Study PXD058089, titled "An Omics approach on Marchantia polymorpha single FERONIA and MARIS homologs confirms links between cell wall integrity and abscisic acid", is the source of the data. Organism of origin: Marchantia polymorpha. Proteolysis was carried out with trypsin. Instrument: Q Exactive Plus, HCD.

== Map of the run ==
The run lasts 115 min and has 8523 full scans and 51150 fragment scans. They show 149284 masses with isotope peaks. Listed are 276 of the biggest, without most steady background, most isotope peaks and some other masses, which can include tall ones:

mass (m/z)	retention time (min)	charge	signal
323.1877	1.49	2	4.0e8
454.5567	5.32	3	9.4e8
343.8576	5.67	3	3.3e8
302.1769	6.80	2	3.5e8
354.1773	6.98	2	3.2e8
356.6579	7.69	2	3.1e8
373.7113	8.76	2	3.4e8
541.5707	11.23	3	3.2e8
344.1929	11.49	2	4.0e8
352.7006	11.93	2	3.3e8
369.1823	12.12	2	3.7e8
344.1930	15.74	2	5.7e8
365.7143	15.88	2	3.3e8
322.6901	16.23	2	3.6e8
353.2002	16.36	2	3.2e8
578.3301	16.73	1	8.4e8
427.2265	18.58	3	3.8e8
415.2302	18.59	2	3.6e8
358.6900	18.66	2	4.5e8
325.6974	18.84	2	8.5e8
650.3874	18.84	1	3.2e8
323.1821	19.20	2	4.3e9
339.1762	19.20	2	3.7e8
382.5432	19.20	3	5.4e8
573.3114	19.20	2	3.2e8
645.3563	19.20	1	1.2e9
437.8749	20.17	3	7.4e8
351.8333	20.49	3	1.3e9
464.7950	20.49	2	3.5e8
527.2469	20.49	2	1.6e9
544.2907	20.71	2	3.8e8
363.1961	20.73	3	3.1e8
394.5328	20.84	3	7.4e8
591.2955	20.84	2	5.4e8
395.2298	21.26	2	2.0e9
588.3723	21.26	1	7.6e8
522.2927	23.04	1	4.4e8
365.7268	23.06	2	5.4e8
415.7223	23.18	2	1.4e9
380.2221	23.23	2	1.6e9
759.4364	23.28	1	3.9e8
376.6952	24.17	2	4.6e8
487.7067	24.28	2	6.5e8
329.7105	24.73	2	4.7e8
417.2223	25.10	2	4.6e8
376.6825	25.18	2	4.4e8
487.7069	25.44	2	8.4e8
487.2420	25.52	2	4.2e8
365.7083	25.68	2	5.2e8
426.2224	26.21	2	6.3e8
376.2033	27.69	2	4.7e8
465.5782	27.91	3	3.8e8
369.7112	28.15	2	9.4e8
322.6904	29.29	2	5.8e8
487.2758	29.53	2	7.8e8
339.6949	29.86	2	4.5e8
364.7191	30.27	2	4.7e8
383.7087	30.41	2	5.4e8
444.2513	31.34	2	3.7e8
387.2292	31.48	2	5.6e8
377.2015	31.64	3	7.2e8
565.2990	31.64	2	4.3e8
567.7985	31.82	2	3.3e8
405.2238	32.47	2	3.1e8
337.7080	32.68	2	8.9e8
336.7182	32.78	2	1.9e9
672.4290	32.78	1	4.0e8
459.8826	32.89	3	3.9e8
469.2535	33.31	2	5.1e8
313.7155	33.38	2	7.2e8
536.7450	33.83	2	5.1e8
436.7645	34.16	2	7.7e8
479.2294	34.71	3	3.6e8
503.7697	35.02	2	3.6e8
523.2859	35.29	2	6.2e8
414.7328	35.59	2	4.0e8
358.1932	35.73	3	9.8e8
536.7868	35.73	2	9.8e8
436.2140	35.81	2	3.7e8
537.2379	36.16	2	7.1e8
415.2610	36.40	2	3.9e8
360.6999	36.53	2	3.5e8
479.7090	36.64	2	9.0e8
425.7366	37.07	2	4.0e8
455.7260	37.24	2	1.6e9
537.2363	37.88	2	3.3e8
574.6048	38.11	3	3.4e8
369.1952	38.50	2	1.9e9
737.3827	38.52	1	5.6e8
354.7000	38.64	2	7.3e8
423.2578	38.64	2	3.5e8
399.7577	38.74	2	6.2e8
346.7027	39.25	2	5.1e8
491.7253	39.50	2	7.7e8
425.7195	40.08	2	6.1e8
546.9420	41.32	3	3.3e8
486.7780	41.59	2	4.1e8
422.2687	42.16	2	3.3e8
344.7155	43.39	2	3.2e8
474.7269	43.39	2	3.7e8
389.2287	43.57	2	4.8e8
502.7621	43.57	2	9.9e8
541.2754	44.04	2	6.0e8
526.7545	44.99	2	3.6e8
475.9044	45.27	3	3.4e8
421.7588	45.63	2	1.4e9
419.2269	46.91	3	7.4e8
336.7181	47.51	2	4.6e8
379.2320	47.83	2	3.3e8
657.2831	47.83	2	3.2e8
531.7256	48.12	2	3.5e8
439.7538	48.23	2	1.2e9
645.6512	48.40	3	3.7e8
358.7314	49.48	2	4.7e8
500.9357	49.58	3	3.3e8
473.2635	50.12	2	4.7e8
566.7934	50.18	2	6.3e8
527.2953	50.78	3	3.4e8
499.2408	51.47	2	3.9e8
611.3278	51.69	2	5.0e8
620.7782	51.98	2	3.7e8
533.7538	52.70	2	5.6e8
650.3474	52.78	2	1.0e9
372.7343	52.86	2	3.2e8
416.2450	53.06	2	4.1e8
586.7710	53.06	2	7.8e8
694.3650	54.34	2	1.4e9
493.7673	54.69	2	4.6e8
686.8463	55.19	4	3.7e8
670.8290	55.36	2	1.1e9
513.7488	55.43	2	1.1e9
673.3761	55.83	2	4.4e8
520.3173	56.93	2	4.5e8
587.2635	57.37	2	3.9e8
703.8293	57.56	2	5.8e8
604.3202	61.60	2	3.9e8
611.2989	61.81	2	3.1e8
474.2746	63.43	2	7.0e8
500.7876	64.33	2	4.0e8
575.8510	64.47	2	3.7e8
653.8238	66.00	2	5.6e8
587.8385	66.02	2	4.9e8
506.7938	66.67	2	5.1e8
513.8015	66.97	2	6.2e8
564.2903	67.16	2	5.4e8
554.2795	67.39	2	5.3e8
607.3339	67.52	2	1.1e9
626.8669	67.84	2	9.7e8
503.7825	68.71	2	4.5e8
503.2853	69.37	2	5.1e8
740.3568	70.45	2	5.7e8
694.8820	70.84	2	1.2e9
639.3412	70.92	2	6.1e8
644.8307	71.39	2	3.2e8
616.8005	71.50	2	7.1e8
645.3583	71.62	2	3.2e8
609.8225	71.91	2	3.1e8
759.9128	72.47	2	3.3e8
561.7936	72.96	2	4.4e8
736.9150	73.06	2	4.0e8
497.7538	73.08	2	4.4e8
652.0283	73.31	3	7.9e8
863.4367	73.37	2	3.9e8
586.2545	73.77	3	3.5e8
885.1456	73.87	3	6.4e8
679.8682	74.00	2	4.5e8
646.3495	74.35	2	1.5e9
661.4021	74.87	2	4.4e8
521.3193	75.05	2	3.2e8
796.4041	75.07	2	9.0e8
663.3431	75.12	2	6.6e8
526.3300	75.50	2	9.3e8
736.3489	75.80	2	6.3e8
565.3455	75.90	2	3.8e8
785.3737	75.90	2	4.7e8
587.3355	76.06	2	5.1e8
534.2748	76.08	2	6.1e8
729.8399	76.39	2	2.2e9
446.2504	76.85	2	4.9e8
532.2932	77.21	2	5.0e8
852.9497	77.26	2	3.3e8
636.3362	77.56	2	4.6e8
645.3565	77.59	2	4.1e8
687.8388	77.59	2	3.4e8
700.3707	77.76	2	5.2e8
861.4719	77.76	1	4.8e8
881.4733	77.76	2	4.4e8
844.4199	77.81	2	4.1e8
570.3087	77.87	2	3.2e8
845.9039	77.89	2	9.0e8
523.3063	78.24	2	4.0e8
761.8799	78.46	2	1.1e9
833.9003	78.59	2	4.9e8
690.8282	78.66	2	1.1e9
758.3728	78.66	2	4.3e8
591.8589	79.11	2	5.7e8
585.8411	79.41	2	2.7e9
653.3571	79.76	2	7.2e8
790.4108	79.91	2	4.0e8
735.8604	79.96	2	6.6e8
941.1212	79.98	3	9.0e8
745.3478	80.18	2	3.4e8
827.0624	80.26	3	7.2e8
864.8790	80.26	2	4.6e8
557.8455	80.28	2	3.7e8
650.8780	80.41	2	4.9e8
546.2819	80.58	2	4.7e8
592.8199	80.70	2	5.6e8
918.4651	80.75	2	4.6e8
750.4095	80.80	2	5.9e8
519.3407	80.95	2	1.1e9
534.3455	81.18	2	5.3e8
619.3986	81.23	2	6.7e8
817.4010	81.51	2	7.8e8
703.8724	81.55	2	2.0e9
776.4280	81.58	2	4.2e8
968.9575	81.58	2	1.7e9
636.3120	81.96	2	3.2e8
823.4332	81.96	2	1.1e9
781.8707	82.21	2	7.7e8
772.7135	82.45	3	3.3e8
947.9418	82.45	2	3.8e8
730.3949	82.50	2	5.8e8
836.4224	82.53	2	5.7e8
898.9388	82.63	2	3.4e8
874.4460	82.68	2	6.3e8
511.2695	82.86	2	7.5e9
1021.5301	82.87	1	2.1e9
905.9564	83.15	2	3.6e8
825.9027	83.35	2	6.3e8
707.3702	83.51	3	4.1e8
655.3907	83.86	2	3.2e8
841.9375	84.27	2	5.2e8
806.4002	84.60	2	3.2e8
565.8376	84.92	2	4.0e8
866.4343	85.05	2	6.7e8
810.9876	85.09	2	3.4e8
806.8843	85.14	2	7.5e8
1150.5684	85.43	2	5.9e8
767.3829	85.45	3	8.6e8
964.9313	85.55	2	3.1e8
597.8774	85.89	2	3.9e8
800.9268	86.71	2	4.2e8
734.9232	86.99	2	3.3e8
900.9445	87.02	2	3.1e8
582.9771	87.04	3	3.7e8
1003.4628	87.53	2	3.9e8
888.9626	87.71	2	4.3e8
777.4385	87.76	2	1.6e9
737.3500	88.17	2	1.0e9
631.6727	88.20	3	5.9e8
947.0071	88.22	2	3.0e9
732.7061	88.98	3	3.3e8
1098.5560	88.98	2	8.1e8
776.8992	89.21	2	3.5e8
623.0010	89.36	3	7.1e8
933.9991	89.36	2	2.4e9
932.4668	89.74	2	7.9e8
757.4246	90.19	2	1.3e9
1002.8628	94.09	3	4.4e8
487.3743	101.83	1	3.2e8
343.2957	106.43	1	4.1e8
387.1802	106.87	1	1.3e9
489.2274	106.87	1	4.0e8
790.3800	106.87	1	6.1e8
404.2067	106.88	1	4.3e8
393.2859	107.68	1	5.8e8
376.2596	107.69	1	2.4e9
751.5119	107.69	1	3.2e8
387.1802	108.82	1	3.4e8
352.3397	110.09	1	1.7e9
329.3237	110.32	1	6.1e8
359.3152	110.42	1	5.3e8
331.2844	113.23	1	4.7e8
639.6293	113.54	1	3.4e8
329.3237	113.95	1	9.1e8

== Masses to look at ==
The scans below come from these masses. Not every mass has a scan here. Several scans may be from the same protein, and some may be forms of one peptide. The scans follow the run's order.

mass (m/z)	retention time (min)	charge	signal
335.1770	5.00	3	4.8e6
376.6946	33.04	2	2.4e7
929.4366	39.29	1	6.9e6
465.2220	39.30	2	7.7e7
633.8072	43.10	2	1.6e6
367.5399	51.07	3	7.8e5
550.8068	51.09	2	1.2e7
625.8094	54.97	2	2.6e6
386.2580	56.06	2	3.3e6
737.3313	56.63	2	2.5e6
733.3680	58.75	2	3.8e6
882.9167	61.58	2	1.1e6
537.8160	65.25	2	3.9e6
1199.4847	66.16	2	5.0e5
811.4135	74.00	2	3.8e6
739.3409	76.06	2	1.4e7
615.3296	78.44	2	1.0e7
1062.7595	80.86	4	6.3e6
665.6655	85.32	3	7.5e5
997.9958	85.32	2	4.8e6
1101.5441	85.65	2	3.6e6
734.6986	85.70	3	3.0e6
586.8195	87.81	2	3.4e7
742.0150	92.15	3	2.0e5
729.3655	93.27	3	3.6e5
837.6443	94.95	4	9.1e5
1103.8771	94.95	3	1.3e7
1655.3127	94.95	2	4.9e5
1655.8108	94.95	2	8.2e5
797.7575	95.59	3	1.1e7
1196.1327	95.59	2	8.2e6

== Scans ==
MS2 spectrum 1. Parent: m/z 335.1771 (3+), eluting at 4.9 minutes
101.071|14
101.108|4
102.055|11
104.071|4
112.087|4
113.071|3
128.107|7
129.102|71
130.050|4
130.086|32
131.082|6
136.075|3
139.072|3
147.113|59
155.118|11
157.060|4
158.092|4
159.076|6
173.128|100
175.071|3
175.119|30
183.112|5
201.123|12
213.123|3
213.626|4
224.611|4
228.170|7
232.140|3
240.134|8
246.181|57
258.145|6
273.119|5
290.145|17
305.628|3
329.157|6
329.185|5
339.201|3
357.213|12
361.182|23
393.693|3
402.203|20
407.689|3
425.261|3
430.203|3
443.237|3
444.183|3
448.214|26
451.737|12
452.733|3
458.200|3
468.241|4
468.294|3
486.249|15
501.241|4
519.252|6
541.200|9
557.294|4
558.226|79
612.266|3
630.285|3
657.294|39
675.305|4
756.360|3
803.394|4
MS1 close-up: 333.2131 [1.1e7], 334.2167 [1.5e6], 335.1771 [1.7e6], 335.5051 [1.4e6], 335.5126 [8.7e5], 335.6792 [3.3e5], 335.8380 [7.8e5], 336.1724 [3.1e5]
Labelled peaks: a2 at 173.128; y1-H2O at 129.102; y1 at 147.113; y2 at 246.181; y1-NH3 at 130.086; y7++ at 402.203; b2 at 201.123; y8++ at 451.737; y2-H2O at 228.170; int DRG at 329.157; b2-H2O at 183.112; y7 at 803.394; Imm-K at 101.108; Imm-R-NH3 at 112.087; int DRGD at 444.183; y7-NH3++ at 393.693
Proposed sequence: TVNDRGDVK
Confidence: almost certain, 98%
Other possibilities: -
Protein: T-complex protein 1 subunit alpha (Mp_7g01530, A0AAF6BV28)

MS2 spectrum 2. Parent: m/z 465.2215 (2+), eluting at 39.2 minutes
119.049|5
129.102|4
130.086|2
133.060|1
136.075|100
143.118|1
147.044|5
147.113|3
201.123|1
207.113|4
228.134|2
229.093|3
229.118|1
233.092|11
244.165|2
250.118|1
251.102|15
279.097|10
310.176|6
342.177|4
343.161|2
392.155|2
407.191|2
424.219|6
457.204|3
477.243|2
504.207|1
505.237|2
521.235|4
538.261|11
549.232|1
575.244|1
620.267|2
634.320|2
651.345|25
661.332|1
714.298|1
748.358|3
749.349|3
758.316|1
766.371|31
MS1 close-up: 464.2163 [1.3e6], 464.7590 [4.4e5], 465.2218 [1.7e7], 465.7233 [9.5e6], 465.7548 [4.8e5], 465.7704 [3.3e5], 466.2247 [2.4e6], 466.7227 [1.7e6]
Labelled peaks: Imm-Y at 136.075; y6 at 766.371; y5 at 651.345; a2 at 251.102; y4 at 538.261; b2 at 279.097; y3 at 424.219; y2 at 310.176; int LNN at 342.177; y1-H2O at 129.102; y4-NH3 at 521.235; y1 at 147.113; int DLNN at 457.204; y6-NH3 at 749.349; int NN at 229.093; y6-H2O at 748.358; b5 at 620.267; y3-NH3 at 407.191; int LN at 228.134; y1-NH3 at 130.086; y5-NH3 at 634.320; int DLN at 343.161; int NNY at 392.155; int LNNY at 505.237; int DL-CO at 201.123; int DL at 229.118
Proposed sequence: YDLNNYK
Confidence: almost certain, 99%
Other possibilities: -
Protein: Thiamine thiazole synthase, chloroplastic (THI1, A0A176WS53)

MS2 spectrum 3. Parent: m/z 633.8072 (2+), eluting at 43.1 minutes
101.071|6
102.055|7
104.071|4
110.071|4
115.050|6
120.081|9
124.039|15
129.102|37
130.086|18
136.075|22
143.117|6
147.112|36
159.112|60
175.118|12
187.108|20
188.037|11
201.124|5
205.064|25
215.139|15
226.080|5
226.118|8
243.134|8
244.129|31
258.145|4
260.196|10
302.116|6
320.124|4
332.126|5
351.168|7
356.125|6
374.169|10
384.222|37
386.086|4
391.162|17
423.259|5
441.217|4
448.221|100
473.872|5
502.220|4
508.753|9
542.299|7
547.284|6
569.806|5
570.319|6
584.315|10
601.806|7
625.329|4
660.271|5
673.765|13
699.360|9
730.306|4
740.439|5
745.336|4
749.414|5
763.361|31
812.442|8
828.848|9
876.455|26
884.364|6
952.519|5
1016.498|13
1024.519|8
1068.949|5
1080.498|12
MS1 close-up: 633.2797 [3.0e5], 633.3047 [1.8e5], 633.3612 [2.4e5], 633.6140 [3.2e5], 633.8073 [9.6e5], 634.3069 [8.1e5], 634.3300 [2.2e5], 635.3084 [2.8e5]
Labelled peaks: y4 at 448.221; a2 at 159.112; y1-H2O at 129.102; y4-CH4SO at 384.222; y1 at 147.112; y7 at 763.361; b3 at 244.129; y8 at 876.455; int GM[+15.9949] at 205.064; b2 at 187.108; y1-NH3 at 130.086; b4 at 391.162; int IE-CO at 215.139; y10-CH4SO at 1016.498; y10 at 1080.498; y7-CH4SO at 699.360; b3-H2O at 226.118; int IE at 243.134; Imm-E at 102.055; precursor-CH4SO++ at 601.806; y3 at 351.168; y5 at 547.284; y6-CH4SO at 570.319; int PGM[+15.9949] at 302.116
Proposed sequence: SVGM[+15.9949]IESVPGM[+15.9949]K
Confidence: almost certain, 99%
Other possibilities: -
Protein: Thiamine thiazole synthase, chloroplastic (THI1, A0A176WS53)

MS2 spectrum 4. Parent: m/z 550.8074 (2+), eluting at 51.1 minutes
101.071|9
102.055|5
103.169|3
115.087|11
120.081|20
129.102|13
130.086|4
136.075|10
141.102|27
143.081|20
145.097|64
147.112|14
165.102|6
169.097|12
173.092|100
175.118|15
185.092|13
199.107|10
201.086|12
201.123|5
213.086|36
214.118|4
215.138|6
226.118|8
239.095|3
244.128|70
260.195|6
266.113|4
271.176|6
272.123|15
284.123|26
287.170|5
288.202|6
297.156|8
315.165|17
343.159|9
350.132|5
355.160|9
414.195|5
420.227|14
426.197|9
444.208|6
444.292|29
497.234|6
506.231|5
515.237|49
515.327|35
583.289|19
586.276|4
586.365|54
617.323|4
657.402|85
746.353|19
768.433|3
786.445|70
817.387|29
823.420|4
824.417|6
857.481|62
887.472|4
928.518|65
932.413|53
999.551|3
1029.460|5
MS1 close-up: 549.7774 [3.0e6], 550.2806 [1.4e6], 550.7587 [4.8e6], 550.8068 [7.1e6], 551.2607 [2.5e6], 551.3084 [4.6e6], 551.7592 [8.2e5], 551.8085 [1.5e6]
Labelled peaks: b2 at 173.092; y7 at 657.402; y8 at 786.445; b3 at 244.128; y10 at 928.518; a2 at 145.097; y9 at 857.481; y6 at 586.365; y5 at 515.327; y4 at 444.292; int AA at 143.081; b4 at 315.165; int AAE at 272.123; y1 at 175.118; int AE at 201.086; int AA-CO at 115.087; int AAAE at 343.159; b5-H2O at 426.197; b3-H2O at 226.118; b4-H2O at 297.156; b6-H2O at 497.234; y2 at 288.202; y2-NH3 at 271.176; b5 at 444.208; Imm-E at 102.055; a4 at 287.170; int AAA at 214.118; b7 at 586.276; y11 at 999.551; y8-H2O at 768.433
Proposed sequence: TAAAEAAAGVLR
Confidence: almost certain, 99%
Other possibilities: -
Protein: Uncharacterized protein (Mp_4g09080, A0AAF6B7Y9)
Probably mixed in: APDAYYC[+57.0215]LK, charge 2, m/z 550.76; its peaks: y1 at 147.112; b2 at 169.097; y2 at 260.195; b3 at 284.123; b4 at 355.160; y3 at 420.227; y4 at 583.289; y5 at 746.353; y6 at 817.387; y7 at 932.413

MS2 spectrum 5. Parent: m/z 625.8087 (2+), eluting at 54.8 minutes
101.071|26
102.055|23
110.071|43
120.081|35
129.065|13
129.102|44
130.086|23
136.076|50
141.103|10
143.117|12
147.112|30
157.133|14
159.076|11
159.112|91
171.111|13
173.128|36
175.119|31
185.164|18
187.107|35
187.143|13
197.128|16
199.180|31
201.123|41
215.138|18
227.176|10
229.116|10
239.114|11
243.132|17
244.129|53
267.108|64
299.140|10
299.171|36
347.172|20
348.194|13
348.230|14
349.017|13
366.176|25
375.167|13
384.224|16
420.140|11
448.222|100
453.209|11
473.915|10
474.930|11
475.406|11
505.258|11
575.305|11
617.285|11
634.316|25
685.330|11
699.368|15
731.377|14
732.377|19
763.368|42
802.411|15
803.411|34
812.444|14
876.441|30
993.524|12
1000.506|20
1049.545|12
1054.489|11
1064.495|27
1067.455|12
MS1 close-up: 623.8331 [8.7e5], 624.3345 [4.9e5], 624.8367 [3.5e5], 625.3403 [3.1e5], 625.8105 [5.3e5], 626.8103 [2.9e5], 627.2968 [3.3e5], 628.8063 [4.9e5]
Relative to scan 3, this peptide measures about 16.00 Da lighter. Recurring here: scan 3's b2, b3, y1, y4, y7 and y8. Shifted by that mass: scan 3's b4 to 375.167, y10 to 1064.495.
Labelled peaks: y4 at 448.222; a2 at 159.112; b3 at 244.129; y1-H2O at 129.102; y7 at 763.368; b2 at 187.107; b8 at 803.411; y1 at 147.112; y8 at 876.441; y10 at 1064.495; y6 at 634.316; Imm-E at 102.055; y1-NH3 at 130.086; a4 at 347.172; y10-CH4SO at 1000.506; y4-CH4SO at 384.224; y7-CH4SO at 699.368; y8-CH4SO at 812.444; b4 at 375.167; b6 at 617.285
Proposed sequence: SVGMIESVPGM[+15.9949]K
Confidence: almost certain, 99%
Other possibilities: -
Protein: Thiamine thiazole synthase, chloroplastic (THI1, A0A176WS53)

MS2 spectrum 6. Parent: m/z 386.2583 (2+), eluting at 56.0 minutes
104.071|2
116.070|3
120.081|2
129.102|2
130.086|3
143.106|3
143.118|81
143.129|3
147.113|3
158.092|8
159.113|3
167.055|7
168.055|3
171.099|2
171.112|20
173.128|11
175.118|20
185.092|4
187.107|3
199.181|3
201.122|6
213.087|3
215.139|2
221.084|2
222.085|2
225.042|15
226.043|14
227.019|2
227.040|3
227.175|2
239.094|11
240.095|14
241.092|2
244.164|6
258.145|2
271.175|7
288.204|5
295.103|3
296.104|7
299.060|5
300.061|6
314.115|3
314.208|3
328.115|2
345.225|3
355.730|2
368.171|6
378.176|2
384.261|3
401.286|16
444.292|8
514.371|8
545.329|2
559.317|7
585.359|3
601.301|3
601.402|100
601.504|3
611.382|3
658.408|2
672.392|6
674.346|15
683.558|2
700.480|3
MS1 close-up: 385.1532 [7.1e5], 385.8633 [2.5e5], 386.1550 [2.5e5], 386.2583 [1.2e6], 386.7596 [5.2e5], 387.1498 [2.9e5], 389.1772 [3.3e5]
Labelled peaks: y5 at 601.402; a2 at 143.118; y1 at 175.118; b2 at 171.112; y3 at 401.286; int SI-CO at 173.128; y1-NH3 at 158.092; y4 at 514.371; y2-NH3 at 271.175; int SI at 201.122; y2 at 288.204; y3-NH3 at 384.261; int SII at 314.208; int VS at 187.107; int VS-CO at 159.113; int II-CO at 199.181; b3 at 258.145; int II at 227.175
Proposed sequence: AVSIILR
Confidence: almost certain, 99%
Other possibilities: -
Protein: T-complex protein 1 subunit alpha (Mp_7g01530, A0AAF6BV28)

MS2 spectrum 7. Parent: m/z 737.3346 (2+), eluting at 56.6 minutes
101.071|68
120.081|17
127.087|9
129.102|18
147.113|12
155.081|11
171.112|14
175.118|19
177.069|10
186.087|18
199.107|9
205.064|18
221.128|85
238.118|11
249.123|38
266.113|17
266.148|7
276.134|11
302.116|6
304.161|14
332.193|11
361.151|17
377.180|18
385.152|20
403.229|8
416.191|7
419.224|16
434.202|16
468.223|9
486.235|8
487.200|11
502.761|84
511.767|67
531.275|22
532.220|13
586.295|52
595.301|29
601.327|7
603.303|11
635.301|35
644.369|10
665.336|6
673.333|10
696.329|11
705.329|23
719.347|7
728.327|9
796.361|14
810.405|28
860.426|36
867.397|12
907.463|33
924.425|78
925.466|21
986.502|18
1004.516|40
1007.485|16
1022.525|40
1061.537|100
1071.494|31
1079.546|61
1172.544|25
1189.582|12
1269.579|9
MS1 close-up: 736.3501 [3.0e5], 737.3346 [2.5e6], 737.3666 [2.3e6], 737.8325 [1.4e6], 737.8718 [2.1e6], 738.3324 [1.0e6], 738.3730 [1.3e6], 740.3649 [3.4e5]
Labelled peaks: y9 at 924.425; Imm-Q at 101.071; y9-CH4SO at 860.426; y12++ at 635.301; y10 at 1071.494; y11 at 1172.544; precursor-CH4SO++ at 705.329; b4-H2O at 385.152; y1-H2O at 129.102; int TFGA at 377.180; b2 at 205.064; Imm-F at 120.081; y8++ at 434.202; y4 at 419.224; y7 at 796.361; b5-H2O at 532.220; y1 at 147.113; y8 at 867.397; b3-CH4SO at 238.118; y3 at 332.193; y12-CH4SO++ at 603.303; int FGA at 276.134; a2 at 177.069; y12 at 1269.579; precursor-H2O++ at 728.327; b5-CH4SO at 486.235; y6-CH4SO at 601.327; y6 at 665.336; b3 at 302.116
Proposed sequence: M[+15.9949]GPTFGAMM[+15.9949]VSGQK
Confidence: more likely than not, 75%
Other possibilities: M[+15.9949]GPTFGAM[+15.9949]MVSGQK - less likely, 10%
The site of the modification is ambiguous.
Protein: Thiamine thiazole synthase, chloroplastic (THI1, A0A176WS53)

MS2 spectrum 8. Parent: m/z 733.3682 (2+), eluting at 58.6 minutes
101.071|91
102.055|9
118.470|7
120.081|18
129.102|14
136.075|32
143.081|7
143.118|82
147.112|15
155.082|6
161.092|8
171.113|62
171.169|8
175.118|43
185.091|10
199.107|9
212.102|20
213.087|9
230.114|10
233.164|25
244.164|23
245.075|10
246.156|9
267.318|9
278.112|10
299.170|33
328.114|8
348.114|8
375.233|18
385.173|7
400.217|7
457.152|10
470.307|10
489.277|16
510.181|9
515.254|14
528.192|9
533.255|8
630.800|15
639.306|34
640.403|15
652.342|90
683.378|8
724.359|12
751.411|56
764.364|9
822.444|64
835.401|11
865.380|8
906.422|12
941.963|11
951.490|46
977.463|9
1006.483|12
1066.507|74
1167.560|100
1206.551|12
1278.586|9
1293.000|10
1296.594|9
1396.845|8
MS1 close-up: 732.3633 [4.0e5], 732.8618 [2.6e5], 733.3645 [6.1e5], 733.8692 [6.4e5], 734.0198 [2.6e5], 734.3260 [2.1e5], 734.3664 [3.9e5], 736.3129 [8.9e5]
Labelled peaks: y10 at 1167.560; Imm-Q at 101.071; y5 at 652.342; a2 at 143.118; y9 at 1066.507; y7 at 822.444; b2 at 171.113; y6 at 751.411; y8 at 951.490; y1 at 175.118; y11-H2O++ at 639.306; b3 at 299.170; Imm-Y at 136.075; int QT-H2O at 212.102; y3 at 375.233; y4 at 489.277; precursor-H2O++ at 724.359; int QT at 230.114; int YN at 278.112; int DE at 245.075; b9 at 977.463; y11-NH3 at 1278.586; Imm-E at 102.055; b4 at 400.217
Proposed sequence: GLQTDEAVYNTVR
Confidence: almost certain, 99%
Other possibilities: -
Protein: RING-type domain-containing protein (AXG93_509s1360, A0A176WAH3)

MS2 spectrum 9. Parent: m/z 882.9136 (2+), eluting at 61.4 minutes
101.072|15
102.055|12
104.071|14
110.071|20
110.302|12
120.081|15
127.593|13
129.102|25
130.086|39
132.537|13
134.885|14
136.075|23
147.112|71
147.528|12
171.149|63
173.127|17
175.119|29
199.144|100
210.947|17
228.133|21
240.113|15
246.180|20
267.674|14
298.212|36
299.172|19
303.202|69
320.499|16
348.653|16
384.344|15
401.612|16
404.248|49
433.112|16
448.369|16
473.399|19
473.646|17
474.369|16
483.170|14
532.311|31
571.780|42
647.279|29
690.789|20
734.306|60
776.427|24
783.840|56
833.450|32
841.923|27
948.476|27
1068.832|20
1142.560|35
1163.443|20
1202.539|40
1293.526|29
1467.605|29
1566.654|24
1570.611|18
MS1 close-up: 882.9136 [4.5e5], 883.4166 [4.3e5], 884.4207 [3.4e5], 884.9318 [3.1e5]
Labelled peaks: b2 at 199.144; y1 at 147.112; y3 at 303.202; a2 at 171.149; y15++ at 734.306; y16++ at 783.840; y4 at 404.248; y12++ at 571.780; y1-NH3 at 130.086; b3 at 298.212; y12 at 1142.560; y9 at 833.450; y6 at 532.311; y13++ at 647.279; y15 at 1467.605; y10 at 948.476; y1-H2O at 129.102; y8 at 776.427; Imm-H at 110.071; y2 at 246.180; y14++ at 690.789; int SC[+47.9847]GH at 433.112; Imm-F at 120.081
Proposed sequence: VVVSSC[+47.9847]GHDGPFGATGVK
Confidence: highly likely, 90%
Other possibilities: -
Protein: Thiamine thiazole synthase, chloroplastic (THI1, A0A176WS53)

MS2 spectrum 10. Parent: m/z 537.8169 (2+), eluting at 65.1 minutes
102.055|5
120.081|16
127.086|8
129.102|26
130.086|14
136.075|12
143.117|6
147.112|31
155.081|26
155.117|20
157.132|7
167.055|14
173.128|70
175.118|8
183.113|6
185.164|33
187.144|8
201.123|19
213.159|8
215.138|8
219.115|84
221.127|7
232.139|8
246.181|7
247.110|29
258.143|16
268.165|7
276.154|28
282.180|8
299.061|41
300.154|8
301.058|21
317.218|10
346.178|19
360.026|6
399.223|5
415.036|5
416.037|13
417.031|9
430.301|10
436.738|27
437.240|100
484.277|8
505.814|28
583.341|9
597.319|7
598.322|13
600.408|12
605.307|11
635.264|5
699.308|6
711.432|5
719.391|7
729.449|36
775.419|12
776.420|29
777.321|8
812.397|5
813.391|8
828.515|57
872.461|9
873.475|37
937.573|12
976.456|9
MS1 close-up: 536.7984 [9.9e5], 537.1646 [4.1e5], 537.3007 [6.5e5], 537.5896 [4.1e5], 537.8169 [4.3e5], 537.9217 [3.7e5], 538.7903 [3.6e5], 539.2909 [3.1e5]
Labelled peaks: a2 at 219.115; y8 at 828.515; y7 at 729.449; y1 at 147.112; b2 at 247.110; precursor-CH4SO++ at 505.814; y1-H2O at 129.102; b3 at 346.178; y1-NH3 at 130.086; y6 at 600.408; y4 at 430.301; y3 at 317.218; int VEA at 300.154; b3-CH4SO at 282.180; y2 at 246.181; b2-CH4SO at 183.113; Imm-E at 102.055; y7-H2O at 711.432; int VVEA at 399.223
Proposed sequence: M[+15.9949]VVEAVLAVK
Confidence: almost certain, 99%
Other possibilities: -
Protein: T-complex protein 1 subunit alpha (Mp_7g01530, A0AAF6BV28)

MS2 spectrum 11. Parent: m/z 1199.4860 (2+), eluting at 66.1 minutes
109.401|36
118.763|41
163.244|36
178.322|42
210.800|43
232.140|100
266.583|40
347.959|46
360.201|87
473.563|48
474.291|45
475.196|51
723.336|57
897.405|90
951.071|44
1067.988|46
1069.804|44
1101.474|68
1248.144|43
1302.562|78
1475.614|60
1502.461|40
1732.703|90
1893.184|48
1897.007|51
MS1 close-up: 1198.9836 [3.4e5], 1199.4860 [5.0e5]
Labelled peaks: y2 at 232.140; y8 at 897.405; y19 at 1732.703; y3 at 360.201; y13 at 1302.562; y6 at 723.336; b6-H2O at 475.196
Proposed sequence: SSGGGFGDGGGSGDGGSGFSSSFEQGR as its M+1 isotope
Confidence: about even, 60%
Other possibilities: something unlisted - about even, 40%
Protein: RING-type domain-containing protein (AXG93_509s1360, A0A176WAH3), if the peptide is right

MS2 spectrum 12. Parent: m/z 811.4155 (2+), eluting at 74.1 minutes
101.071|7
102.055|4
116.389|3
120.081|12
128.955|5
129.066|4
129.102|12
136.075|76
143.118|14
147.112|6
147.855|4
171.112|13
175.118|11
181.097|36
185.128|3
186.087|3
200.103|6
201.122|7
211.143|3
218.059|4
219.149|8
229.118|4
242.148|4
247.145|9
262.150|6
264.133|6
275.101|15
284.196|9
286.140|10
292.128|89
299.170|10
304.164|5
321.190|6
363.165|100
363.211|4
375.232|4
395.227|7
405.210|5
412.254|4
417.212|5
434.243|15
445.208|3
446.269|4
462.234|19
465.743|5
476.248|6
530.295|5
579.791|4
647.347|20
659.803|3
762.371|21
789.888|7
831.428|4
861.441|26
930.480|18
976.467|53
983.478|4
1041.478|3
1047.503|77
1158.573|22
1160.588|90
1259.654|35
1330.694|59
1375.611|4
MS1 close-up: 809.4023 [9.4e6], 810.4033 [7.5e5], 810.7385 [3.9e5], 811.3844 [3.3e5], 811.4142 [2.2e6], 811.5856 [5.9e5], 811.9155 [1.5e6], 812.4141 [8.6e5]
Labelled peaks: b3 at 363.165; y11 at 1160.588; b2 at 292.128; y10 at 1047.503; Imm-Y at 136.075; y13 at 1330.694; y9 at 976.467; y12 at 1259.654; y8 at 861.441; y7 at 762.371; y6 at 647.347; b4 at 462.234; b2-NH3 at 275.101; int AV-CO at 143.118; int AV at 171.112; y1 at 175.118; int ADV at 286.140; int QAV at 299.170; int AVL at 284.196; Imm-Q at 101.071; int LS at 201.122; y2 at 262.150; int QA at 200.103; a2 at 264.133; int QAVL at 412.254; y4 at 446.269; y3 at 375.232; b4-NH3 at 445.208; int LA at 185.128
Proposed sequence: YQAVLADVDNSALSR
Confidence: almost certain, 99%
Other possibilities: -
Protein: RING-type domain-containing protein (AXG93_509s1360, A0A176WAH3)

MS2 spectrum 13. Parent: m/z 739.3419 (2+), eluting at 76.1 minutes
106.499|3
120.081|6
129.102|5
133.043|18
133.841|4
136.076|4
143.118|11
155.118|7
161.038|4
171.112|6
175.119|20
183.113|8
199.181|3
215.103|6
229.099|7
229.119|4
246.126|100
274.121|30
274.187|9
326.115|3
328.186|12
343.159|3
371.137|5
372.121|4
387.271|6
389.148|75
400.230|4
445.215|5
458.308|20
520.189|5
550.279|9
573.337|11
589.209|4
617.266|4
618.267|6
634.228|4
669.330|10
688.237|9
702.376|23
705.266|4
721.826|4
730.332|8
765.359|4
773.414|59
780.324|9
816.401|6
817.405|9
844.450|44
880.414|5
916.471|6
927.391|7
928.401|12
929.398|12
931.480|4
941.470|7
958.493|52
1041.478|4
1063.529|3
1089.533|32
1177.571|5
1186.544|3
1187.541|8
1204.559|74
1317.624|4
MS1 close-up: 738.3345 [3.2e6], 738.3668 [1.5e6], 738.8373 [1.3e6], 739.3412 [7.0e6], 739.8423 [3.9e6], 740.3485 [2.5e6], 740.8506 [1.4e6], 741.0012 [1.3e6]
Labelled peaks: a2 at 246.126; b3 at 389.148; y11 at 1204.559; y7 at 773.414; y9 at 958.493; y8 at 844.450; y10 at 1089.533; b2 at 274.121; y6 at 702.376; y4 at 458.308; y1 at 175.119; a1 at 133.043; y5 at 573.337; y2 at 274.187; b6-NH3 at 688.237; precursor-H2O++ at 730.332; y11-NH3 at 1187.541; y9-NH3 at 941.470; y3 at 387.271; b4 at 520.189; b3-H2O at 371.137; b6 at 705.266; int LD at 229.119; b5 at 634.228; y11-H2O at 1186.544
Proposed sequence: C[+57.0215]LDMNAAEDAIVR
Confidence: almost certain, 99%
Other possibilities: -
Protein: Thiamine thiazole synthase, chloroplastic (THI1, A0A176WS53)

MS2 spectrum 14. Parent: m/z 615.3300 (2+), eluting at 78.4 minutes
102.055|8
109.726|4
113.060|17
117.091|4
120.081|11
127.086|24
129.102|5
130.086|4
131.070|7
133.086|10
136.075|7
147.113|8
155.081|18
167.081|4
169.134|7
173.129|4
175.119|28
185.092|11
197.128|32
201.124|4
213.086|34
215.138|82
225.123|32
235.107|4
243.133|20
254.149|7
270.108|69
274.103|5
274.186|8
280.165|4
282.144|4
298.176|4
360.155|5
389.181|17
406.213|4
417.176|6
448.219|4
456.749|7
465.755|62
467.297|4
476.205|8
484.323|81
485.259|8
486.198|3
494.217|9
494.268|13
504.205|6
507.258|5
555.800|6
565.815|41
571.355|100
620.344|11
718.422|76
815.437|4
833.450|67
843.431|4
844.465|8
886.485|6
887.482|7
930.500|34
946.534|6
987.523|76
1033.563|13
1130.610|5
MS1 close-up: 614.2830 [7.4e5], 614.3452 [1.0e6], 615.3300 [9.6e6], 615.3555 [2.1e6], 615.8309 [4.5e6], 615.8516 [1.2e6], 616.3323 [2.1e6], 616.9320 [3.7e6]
Labelled peaks: y5 at 571.355; a2 at 215.138; y4 at 484.323; y9 at 987.523; y6 at 718.422; int GPD at 270.108; y7 at 833.450; y8++ at 465.755; y8 at 930.500; int PD at 213.086; b2-H2O at 225.123; y1 at 175.119; int GP-CO at 127.086; b2 at 243.133; int GP at 155.081; y9++ at 494.268; Imm-F at 120.081; int SP at 185.092; y9-H2O++ at 485.259; y2 at 274.186; a1 at 102.055; y8-H2O++ at 456.749; int GPDF at 417.176; int PDF at 360.155; int SPI at 298.176; int FS at 235.107; y4-NH3 at 467.297; int SP-H2O at 167.081; int SPI-H2O at 280.165; y7-H2O at 815.437; b3-H2O at 282.144
Proposed sequence: ELGPDFSPIVR
Confidence: almost certain, 99%
Other possibilities: -
Protein: Uncharacterized protein (Mp_4g09080, A0AAF6B7Y9)

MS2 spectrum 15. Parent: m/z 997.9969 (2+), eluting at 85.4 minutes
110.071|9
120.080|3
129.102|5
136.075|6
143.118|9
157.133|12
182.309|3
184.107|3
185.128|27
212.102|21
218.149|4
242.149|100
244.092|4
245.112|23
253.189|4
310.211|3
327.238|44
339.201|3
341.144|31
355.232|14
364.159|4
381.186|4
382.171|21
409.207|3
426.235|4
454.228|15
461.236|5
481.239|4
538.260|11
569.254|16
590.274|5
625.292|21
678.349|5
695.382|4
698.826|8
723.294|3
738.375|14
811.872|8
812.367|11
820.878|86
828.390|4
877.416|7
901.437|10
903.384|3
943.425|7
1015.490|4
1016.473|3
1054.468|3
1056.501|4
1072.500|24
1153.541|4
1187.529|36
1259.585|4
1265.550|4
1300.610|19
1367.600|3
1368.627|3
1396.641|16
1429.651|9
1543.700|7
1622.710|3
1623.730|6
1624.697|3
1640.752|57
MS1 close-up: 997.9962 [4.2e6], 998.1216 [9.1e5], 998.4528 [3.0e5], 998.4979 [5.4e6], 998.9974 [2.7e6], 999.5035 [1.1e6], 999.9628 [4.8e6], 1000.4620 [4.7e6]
Labelled peaks: b3 at 242.149; y15++ at 820.878; y15 at 1640.752; a4 at 327.238; y11 at 1187.529; int PNE at 341.144; b2 at 185.128; y10 at 1072.500; y2 at 245.112; y6 at 625.292; y3 at 382.171; int PN at 212.102; y12 at 1300.610; int PNEID at 569.254; int LPNE at 454.228; y7 at 738.375; b4 at 355.232; a2 at 157.133; y15-NH3++ at 812.367; y5 at 538.260; y8 at 901.437; Imm-H at 110.071; y13 at 1429.651; y15-H2O++ at 811.872; y14 at 1543.700; y16++ at 877.416; Imm-Y at 136.075; y15-NH3 at 1623.730; b7-NH3 at 678.349; y9 at 1015.490; y3-H2O at 364.159; int SGVH at 381.186; int NE at 244.092; y4 at 481.239; int PN-CO at 184.107
Proposed sequence: ALGLPNEIDGNYLSGVHPE
Confidence: almost certain, 99%
Other possibilities: -
Protein: Thiamine thiazole synthase, chloroplastic (THI1, A0A176WS53)

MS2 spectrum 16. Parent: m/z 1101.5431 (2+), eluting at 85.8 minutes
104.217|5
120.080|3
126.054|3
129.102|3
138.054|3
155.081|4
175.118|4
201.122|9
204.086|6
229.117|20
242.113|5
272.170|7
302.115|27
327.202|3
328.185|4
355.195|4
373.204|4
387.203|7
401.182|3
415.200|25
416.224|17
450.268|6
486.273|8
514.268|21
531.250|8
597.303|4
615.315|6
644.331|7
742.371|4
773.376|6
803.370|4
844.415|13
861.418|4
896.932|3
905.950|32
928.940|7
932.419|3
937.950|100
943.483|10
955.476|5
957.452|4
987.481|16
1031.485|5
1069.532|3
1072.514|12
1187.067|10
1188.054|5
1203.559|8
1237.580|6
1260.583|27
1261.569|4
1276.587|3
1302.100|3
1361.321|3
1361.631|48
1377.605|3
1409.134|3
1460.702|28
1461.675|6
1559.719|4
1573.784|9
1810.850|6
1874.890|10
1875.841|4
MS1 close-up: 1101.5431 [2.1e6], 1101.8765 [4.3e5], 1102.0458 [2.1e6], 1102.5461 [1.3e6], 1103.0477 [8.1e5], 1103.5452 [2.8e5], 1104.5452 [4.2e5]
Labelled peaks: y18++ at 937.950; y13 at 1361.631; y18-CH4SO++ at 905.950; y14 at 1460.702; y12 at 1260.583; int PGM[+15.9949] at 302.115; int PGM[+15.9949]I at 415.200; int PGM[+15.9949]IV at 514.268; b2 at 229.117; y4 at 416.224; y19++ at 987.481; y8 at 844.415; y10 at 1072.514; y9 at 943.483; y18 at 1874.890; a2 at 201.122; y15 at 1573.784; y11 at 1203.559; y5 at 531.250; y2 at 272.170; y6 at 644.331; y18-H2O++ at 928.940; int PGM[+15.9949]IVT at 615.315; y7 at 773.376; int GSP at 242.113; b7 at 742.371; y1 at 175.118; b3 at 328.185; int PG at 155.081; int VPGM[+15.9949] at 401.182; precursor-CH4SO++ at 1069.532
Proposed sequence: EVVPGM[+15.9949]IVTGMEVAEIDGSPR
Confidence: almost certain, 99%
Other possibilities: -
Protein: Thiamine thiazole synthase, chloroplastic (THI1, A0A176WS53)

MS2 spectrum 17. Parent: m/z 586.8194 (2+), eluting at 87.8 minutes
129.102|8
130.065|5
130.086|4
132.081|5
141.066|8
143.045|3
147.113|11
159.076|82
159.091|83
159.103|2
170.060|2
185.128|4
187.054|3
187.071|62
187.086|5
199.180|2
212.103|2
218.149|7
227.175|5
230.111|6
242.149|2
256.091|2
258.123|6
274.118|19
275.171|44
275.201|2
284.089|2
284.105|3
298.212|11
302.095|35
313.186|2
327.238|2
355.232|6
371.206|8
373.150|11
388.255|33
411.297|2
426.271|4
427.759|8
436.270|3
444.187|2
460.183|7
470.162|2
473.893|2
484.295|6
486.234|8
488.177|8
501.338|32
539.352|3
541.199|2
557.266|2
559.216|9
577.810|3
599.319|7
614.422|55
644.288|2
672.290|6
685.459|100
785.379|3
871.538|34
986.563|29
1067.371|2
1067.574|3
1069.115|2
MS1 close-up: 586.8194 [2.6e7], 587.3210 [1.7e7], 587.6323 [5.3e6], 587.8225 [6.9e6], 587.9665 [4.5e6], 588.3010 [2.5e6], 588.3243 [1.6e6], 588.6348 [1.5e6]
Labelled peaks: y7 at 685.459; Imm-W at 159.091; a2 at 159.076; b2 at 187.071; y6 at 614.422; y3 at 275.171; b3 at 302.095; y8 at 871.538; y4 at 388.255; y5 at 501.338; y9 at 986.563; y1 at 147.113; int ADW at 373.150; int ALL at 298.212; b5 at 559.216; y1-H2O at 129.102; b4 at 488.177; y8-NH3++ at 427.759; int DWAL at 486.234; int WAL at 371.206; y2 at 218.149; a4 at 460.183; int WA at 258.123; int LIGA at 355.232; int LL at 227.175; y1-NH3 at 130.086; int AL at 185.128; y8++ at 436.270; precursor-H2O++ at 577.810; b7 at 785.379; int LL-CO at 199.180; b5-H2O at 541.199; b3-H2O at 284.089; int ALLI at 411.297; b4-H2O at 470.162; int IGA at 242.149; int ADWA at 444.187
Proposed sequence: DADWALLIGAK
Confidence: highly likely, 90%
Other possibilities: -

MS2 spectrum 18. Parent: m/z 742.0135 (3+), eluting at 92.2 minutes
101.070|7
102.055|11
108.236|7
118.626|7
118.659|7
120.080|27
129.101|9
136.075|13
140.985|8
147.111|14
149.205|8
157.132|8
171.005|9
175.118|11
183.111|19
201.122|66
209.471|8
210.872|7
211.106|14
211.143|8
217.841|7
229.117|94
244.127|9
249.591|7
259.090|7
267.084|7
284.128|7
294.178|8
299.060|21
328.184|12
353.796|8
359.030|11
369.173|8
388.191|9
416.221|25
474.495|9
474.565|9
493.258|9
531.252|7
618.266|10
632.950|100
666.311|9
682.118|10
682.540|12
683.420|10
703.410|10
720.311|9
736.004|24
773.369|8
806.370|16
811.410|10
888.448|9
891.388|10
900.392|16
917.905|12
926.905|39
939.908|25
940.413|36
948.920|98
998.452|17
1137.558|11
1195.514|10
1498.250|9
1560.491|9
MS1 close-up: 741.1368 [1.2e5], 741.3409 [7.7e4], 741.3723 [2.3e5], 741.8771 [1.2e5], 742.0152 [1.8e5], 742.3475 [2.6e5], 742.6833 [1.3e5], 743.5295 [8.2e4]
Labelled peaks: y18+++ at 632.950; y18++ at 948.920; b2 at 229.117; a2 at 201.122; y18-NH3++ at 940.413; y18-H2O++ at 939.908; y4 at 416.221; precursor-H2O+++ at 736.004; y19++ at 998.452; y17++ at 900.392; y15++ at 806.370; b2-H2O at 211.106; b3 at 328.184; a1 at 102.055; y1 at 175.118; y17-H2O++ at 891.388; y7 at 773.369; y5 at 531.252
Proposed sequence: EVVPGMIVTGMEVAEIDGSPR + a calcium ion in place of two protons (+37.947 Da) (site open)
Confidence: about even, 40%
Other possibilities: something unlisted - about even, 60%
Protein: Thiamine thiazole synthase, chloroplastic (THI1, A0A176WS53), if the peptide is right

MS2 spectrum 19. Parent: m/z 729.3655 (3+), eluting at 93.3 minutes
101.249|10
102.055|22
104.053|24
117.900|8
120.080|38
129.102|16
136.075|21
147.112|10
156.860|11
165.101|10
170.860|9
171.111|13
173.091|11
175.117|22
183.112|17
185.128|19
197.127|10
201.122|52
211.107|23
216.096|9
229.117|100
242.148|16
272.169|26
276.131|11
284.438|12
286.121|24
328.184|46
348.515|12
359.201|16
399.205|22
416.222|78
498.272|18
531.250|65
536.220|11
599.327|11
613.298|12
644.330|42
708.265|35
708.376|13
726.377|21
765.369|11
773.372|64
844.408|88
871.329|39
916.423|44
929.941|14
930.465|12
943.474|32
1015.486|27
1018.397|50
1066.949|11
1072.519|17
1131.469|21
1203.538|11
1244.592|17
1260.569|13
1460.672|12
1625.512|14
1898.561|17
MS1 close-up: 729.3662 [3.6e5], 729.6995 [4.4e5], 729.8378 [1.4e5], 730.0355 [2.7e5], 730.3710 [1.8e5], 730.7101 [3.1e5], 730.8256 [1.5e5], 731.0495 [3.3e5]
Relative to scan 16, the neutral mass is about 16.00 Da lighter. Recurring here: that scan's y4, y5, y6, y7, y8, y9, y10 and y12. Moved by the same mass, divided by the ion's charge: that scan's b7 to 726.377, y18++ to 929.941.
Labelled peaks: b2 at 229.117; y8 at 844.408; y4 at 416.222; y5 at 531.250; y7 at 773.372; a2 at 201.122; b3 at 328.184; y6 at 644.330; y9 at 943.474; y2 at 272.169; Imm-M at 104.053; int PGM at 286.121; b2-H2O at 211.107; a1 at 102.055; int PGMI at 399.205; y1 at 175.117; b7 at 726.377; int PGMIV at 498.272; y10 at 1072.519; y3 at 359.201; y18++ at 929.941; int VA at 171.111; y12 at 1260.569; b7-H2O at 708.376; b6 at 613.298; int VP at 197.127
Proposed sequence: EVVPGMIVTGMEVAEIDGSPR
Confidence: almost certain, 99%
Other possibilities: -
Protein: Thiamine thiazole synthase, chloroplastic (THI1, A0A176WS53)

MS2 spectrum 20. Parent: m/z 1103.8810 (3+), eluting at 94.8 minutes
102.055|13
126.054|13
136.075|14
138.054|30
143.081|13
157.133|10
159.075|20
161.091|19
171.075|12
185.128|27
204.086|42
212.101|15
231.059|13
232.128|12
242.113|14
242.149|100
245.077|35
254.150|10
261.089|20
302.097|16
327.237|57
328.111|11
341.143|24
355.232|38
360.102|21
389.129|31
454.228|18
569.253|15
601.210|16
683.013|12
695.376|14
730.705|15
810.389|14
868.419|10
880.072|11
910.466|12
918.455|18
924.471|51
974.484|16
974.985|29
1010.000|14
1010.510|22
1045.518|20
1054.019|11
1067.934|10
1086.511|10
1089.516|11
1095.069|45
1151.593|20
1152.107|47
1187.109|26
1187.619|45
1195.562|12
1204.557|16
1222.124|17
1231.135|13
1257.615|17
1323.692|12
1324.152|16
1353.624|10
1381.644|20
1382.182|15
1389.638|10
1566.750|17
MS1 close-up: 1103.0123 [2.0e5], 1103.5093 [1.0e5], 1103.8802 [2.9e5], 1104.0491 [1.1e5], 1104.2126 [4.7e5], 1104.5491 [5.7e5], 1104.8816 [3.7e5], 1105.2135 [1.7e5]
Relative to scan 15, the neutral mass is about 1314.64 Da heavier. Shared peaks include scan 15's b2, b3 and b4.
Labelled peaks: b3 at 242.149; a4 at 327.237; b18++ at 924.471; b23++ M+1 at 1187.619; b21++ at 1095.069; b4 at 355.232; int SADD at 389.129; b2 at 185.128; b23++ at 1187.109; int PNE at 341.143; int DDE at 360.102; b20++ at 1045.518; b22++ at 1151.593; y2 at 161.091; int LPNE at 454.228; b12 at 1257.615; b24-NH3++ at 1222.124; b31-NH3++ at 1566.750; int ADD at 302.097; int PNEID at 569.253; Imm-Y at 136.075; b7 at 695.376; Imm-E at 102.055; y2-H2O at 143.081; b26++ at 1323.692; y3 at 232.128; a2 at 157.133
Proposed sequence: ALGLPNEIDGNYLSGVHPELVLASADDETSAAA
Confidence: highly likely, 90%
Other possibilities: -
Protein: Thiamine thiazole synthase, chloroplastic (THI1, A0A176WS53)

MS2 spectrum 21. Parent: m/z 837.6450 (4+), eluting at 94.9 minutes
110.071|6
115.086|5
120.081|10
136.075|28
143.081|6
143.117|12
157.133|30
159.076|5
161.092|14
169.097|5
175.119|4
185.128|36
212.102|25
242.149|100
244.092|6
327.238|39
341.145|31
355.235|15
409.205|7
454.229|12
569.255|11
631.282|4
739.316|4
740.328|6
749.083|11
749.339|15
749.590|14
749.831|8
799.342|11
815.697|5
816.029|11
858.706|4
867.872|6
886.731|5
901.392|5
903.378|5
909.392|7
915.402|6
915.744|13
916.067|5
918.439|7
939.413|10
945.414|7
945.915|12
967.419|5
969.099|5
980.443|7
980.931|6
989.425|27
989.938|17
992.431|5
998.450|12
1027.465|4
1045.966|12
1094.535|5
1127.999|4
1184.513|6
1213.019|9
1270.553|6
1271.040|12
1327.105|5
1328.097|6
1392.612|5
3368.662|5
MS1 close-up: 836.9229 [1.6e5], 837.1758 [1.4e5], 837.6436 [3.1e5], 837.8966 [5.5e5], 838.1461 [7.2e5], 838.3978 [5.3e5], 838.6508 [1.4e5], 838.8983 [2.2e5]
Labelled peaks: b3 at 242.149; a4 at 327.238; b2 at 185.128; int PNE at 341.145; a2 at 157.133; Imm-Y at 136.075; y20++ at 989.425; int PN at 212.102; b4 at 355.235; y2 at 161.092; int LPNE at 454.229; y21++ at 1045.966; y19++ at 945.915; int PNEID at 569.255; y24++ at 1213.019; y20-H2O++ at 980.443; y2-H2O at 143.081; y17++ at 867.872; y25++ at 1270.553; int NE at 244.092; y23++ at 1184.513; Imm-H at 110.071; int AS at 159.076; y26++ at 1327.105; b11 at 1094.535
Proposed sequence: ALGLPNEIDGNYLSGVHPELVLASADDETSAAA + a calcium ion in place of two protons (+37.947 Da) (site open)
Confidence: about even, 40%
Other possibilities: something unlisted - about even, 60%
Protein: Thiamine thiazole synthase, chloroplastic (THI1, A0A176WS53), if the peptide is right

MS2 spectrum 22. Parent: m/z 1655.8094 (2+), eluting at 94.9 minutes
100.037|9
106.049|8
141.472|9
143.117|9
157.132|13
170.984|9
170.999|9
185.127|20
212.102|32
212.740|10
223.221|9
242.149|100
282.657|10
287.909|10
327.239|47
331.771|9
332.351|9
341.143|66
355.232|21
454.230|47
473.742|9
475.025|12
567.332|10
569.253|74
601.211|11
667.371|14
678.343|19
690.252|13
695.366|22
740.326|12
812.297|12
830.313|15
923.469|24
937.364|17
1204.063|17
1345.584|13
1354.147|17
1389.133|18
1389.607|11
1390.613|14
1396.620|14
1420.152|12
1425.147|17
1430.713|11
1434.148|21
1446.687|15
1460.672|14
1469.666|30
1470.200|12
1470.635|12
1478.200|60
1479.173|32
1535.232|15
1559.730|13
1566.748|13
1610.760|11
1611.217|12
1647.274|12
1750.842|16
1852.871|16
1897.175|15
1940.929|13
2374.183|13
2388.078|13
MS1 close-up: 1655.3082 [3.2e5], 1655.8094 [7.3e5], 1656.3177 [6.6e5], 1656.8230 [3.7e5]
Labelled peaks: b3 at 242.149; int PNEID at 569.253; int PNE at 341.143; y29++ at 1478.200; a4 at 327.239; y29-NH3++ at 1469.666; b9 at 923.469; b7 at 695.366; b4 at 355.232; b2 at 185.127; b7-NH3 at 678.343; y10 at 937.364; y19 at 1852.871; b17 at 1750.842; a7 at 667.371; a2 at 157.132; b31-NH3++ at 1566.748; y16 at 1559.730; b32++ at 1610.760
Proposed sequence: ALGLPNEIDGNYLSGVHPELVLASADDETSAAA as its M+1 isotope
Confidence: highly likely, 90%
Other possibilities: -
Protein: Thiamine thiazole synthase, chloroplastic (THI1, A0A176WS53)

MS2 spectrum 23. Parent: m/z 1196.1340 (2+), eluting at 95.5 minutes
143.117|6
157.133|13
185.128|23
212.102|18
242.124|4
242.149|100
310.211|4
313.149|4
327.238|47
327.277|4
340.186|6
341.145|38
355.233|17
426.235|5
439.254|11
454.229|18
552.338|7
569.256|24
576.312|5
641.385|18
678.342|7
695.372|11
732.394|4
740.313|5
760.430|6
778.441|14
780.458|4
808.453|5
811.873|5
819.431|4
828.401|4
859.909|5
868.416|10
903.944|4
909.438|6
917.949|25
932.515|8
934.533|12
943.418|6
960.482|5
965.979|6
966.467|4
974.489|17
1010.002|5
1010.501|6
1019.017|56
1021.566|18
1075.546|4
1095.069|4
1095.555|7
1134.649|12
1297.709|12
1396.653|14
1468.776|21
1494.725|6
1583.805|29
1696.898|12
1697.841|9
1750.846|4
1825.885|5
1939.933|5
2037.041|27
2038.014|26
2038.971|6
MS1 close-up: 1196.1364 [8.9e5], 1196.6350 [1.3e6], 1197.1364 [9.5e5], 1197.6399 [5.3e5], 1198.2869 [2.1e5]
Relative to scan 15, the neutral mass is about 396.27 Da heavier. The peaks in common include scan 15's b2, b3 and b4. Shifted by that mass: that scan's y2 to 641.385 (y6 here), y3 to 778.441 (y7 here), y5 to 934.533 (y9 here), y6 to 1021.566 (y10 here), y7 to 1134.649 (y11 here).
Labelled peaks: b3 at 242.149; y19++ at 1019.017; a4 at 327.238; int PNE at 341.145; y15 at 1583.805; y19 at 2037.041; int PNEID at 569.256; b2 at 185.128; y14 at 1468.776; y10 at 1021.566; int LPNE at 454.229; y6 at 641.385; int PN at 212.102; b4 at 355.233; y7 at 778.441; a2 at 157.133; y9 at 934.533; y16 at 1696.898; y11 at 1134.649; y12 at 1297.709; b7 at 695.372; int PELV at 439.254; y21-NH3++ at 1095.555; int PELVL at 552.338; b7-NH3 at 678.342; y19-NH3++ at 1010.501; int PEL at 340.186; y7-H2O at 760.430; b8 at 808.453; y19-H2O++ at 1010.002; b21++ at 1095.069; a8 at 780.458
Proposed sequence: ALGLPNEIDGNYLSGVHPELVLA
Confidence: almost certain, 99%
Other possibilities: -
Protein: Thiamine thiazole synthase, chloroplastic (THI1, A0A176WS53)

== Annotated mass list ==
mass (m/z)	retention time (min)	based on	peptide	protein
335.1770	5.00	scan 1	TVNDRGDVK	T-complex protein 1 subunit alpha (A0AAF6BV28)
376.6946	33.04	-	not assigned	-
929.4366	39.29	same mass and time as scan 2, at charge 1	YDLNNYK	THI1
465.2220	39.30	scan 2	YDLNNYK	THI1
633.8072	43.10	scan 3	SVGM[+15.9949]IESVPGM[+15.9949]K	THI1
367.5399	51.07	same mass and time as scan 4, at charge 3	TAAAEAAAGVLR	Uncharacterized protein (A0AAF6B7Y9)
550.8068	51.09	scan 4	TAAAEAAAGVLR	Uncharacterized protein (A0AAF6B7Y9)
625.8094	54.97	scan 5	SVGMIESVPGM[+15.9949]K	THI1
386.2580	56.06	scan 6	AVSIILR	T-complex protein 1 subunit alpha (A0AAF6BV28)
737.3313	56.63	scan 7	M[+15.9949]GPTFGAMM[+15.9949]VSGQK (site uncertain)	THI1
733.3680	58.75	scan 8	GLQTDEAVYNTVR	RING-type domain-containing protein (A0A176WAH3)
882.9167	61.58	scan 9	VVVSSC[+47.9847]GHDGPFGATGVK	THI1
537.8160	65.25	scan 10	M[+15.9949]VVEAVLAVK	T-complex protein 1 subunit alpha (A0AAF6BV28)
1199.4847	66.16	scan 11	SSGGGFGDGGGSGDGGSGFSSSFEQGR as its M+1 isotope (uncertain)	RING-type domain-containing protein (A0A176WAH3), if the peptide is right
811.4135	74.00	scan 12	YQAVLADVDNSALSR	RING-type domain-containing protein (A0A176WAH3)
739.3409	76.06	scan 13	C[+57.0215]LDMNAAEDAIVR	THI1
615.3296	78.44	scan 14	ELGPDFSPIVR	Uncharacterized protein (A0AAF6B7Y9)
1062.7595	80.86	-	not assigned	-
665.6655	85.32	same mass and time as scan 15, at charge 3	ALGLPNEIDGNYLSGVHPE	THI1
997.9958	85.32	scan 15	ALGLPNEIDGNYLSGVHPE	THI1
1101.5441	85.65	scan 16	EVVPGM[+15.9949]IVTGMEVAEIDGSPR	THI1
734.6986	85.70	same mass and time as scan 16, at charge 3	EVVPGM[+15.9949]IVTGMEVAEIDGSPR	THI1
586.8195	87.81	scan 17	DADWALLIGAK	-
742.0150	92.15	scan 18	EVVPGMIVTGMEVAEIDGSPR, carrying a calcium ion in place of two protons (+37.947 Da) at an undetermined site (only a guess)	THI1, if the peptide is right
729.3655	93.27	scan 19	EVVPGMIVTGMEVAEIDGSPR	THI1
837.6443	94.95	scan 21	ALGLPNEIDGNYLSGVHPELVLASADDETSAAA and a calcium ion in place of two protons (+37.947 Da), position not fixed by the fragments (only a guess)	THI1, if the peptide is right
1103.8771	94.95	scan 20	ALGLPNEIDGNYLSGVHPELVLASADDETSAAA	THI1
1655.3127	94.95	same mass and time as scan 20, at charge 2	ALGLPNEIDGNYLSGVHPELVLASADDETSAAA	THI1
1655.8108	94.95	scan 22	ALGLPNEIDGNYLSGVHPELVLASADDETSAAA as its M+1 isotope	THI1
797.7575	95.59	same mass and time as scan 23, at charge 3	ALGLPNEIDGNYLSGVHPELVLA	THI1
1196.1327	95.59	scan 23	ALGLPNEIDGNYLSGVHPELVLA	THI1

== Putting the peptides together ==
- Scans 1, 6 and 10: 3 peptides of T-complex protein 1 subunit alpha (Mp_7g01530, A0AAF6BV28). These scans cover residues 172-190 and 373-379 of its 544 residues.
- Scans 2, 3, 5, 7, 9, 13, 15, 16, 19, 20, 22 and 23: 9 peptides of Thiamine thiazole synthase, chloroplastic (THI1, A0A176WS53). These scans cover residues 61-67, 236-253, 257-281, 285-319 and 327-359 of its 359 residues. Scans 18 and 21 may belong here too.
- Scans 4 and 14: 2 peptides of Uncharacterized protein (Mp_4g09080, A0AAF6B7Y9). These scans cover residues 182-193 and 769-779 of its 874 residues.
- Scans 8 and 12: 2 peptides of RING-type domain-containing protein (AXG93_509s1360, A0A176WAH3). These scans cover residues 703-717 and 832-844 of its 962 residues. Scan 11 may belong here too.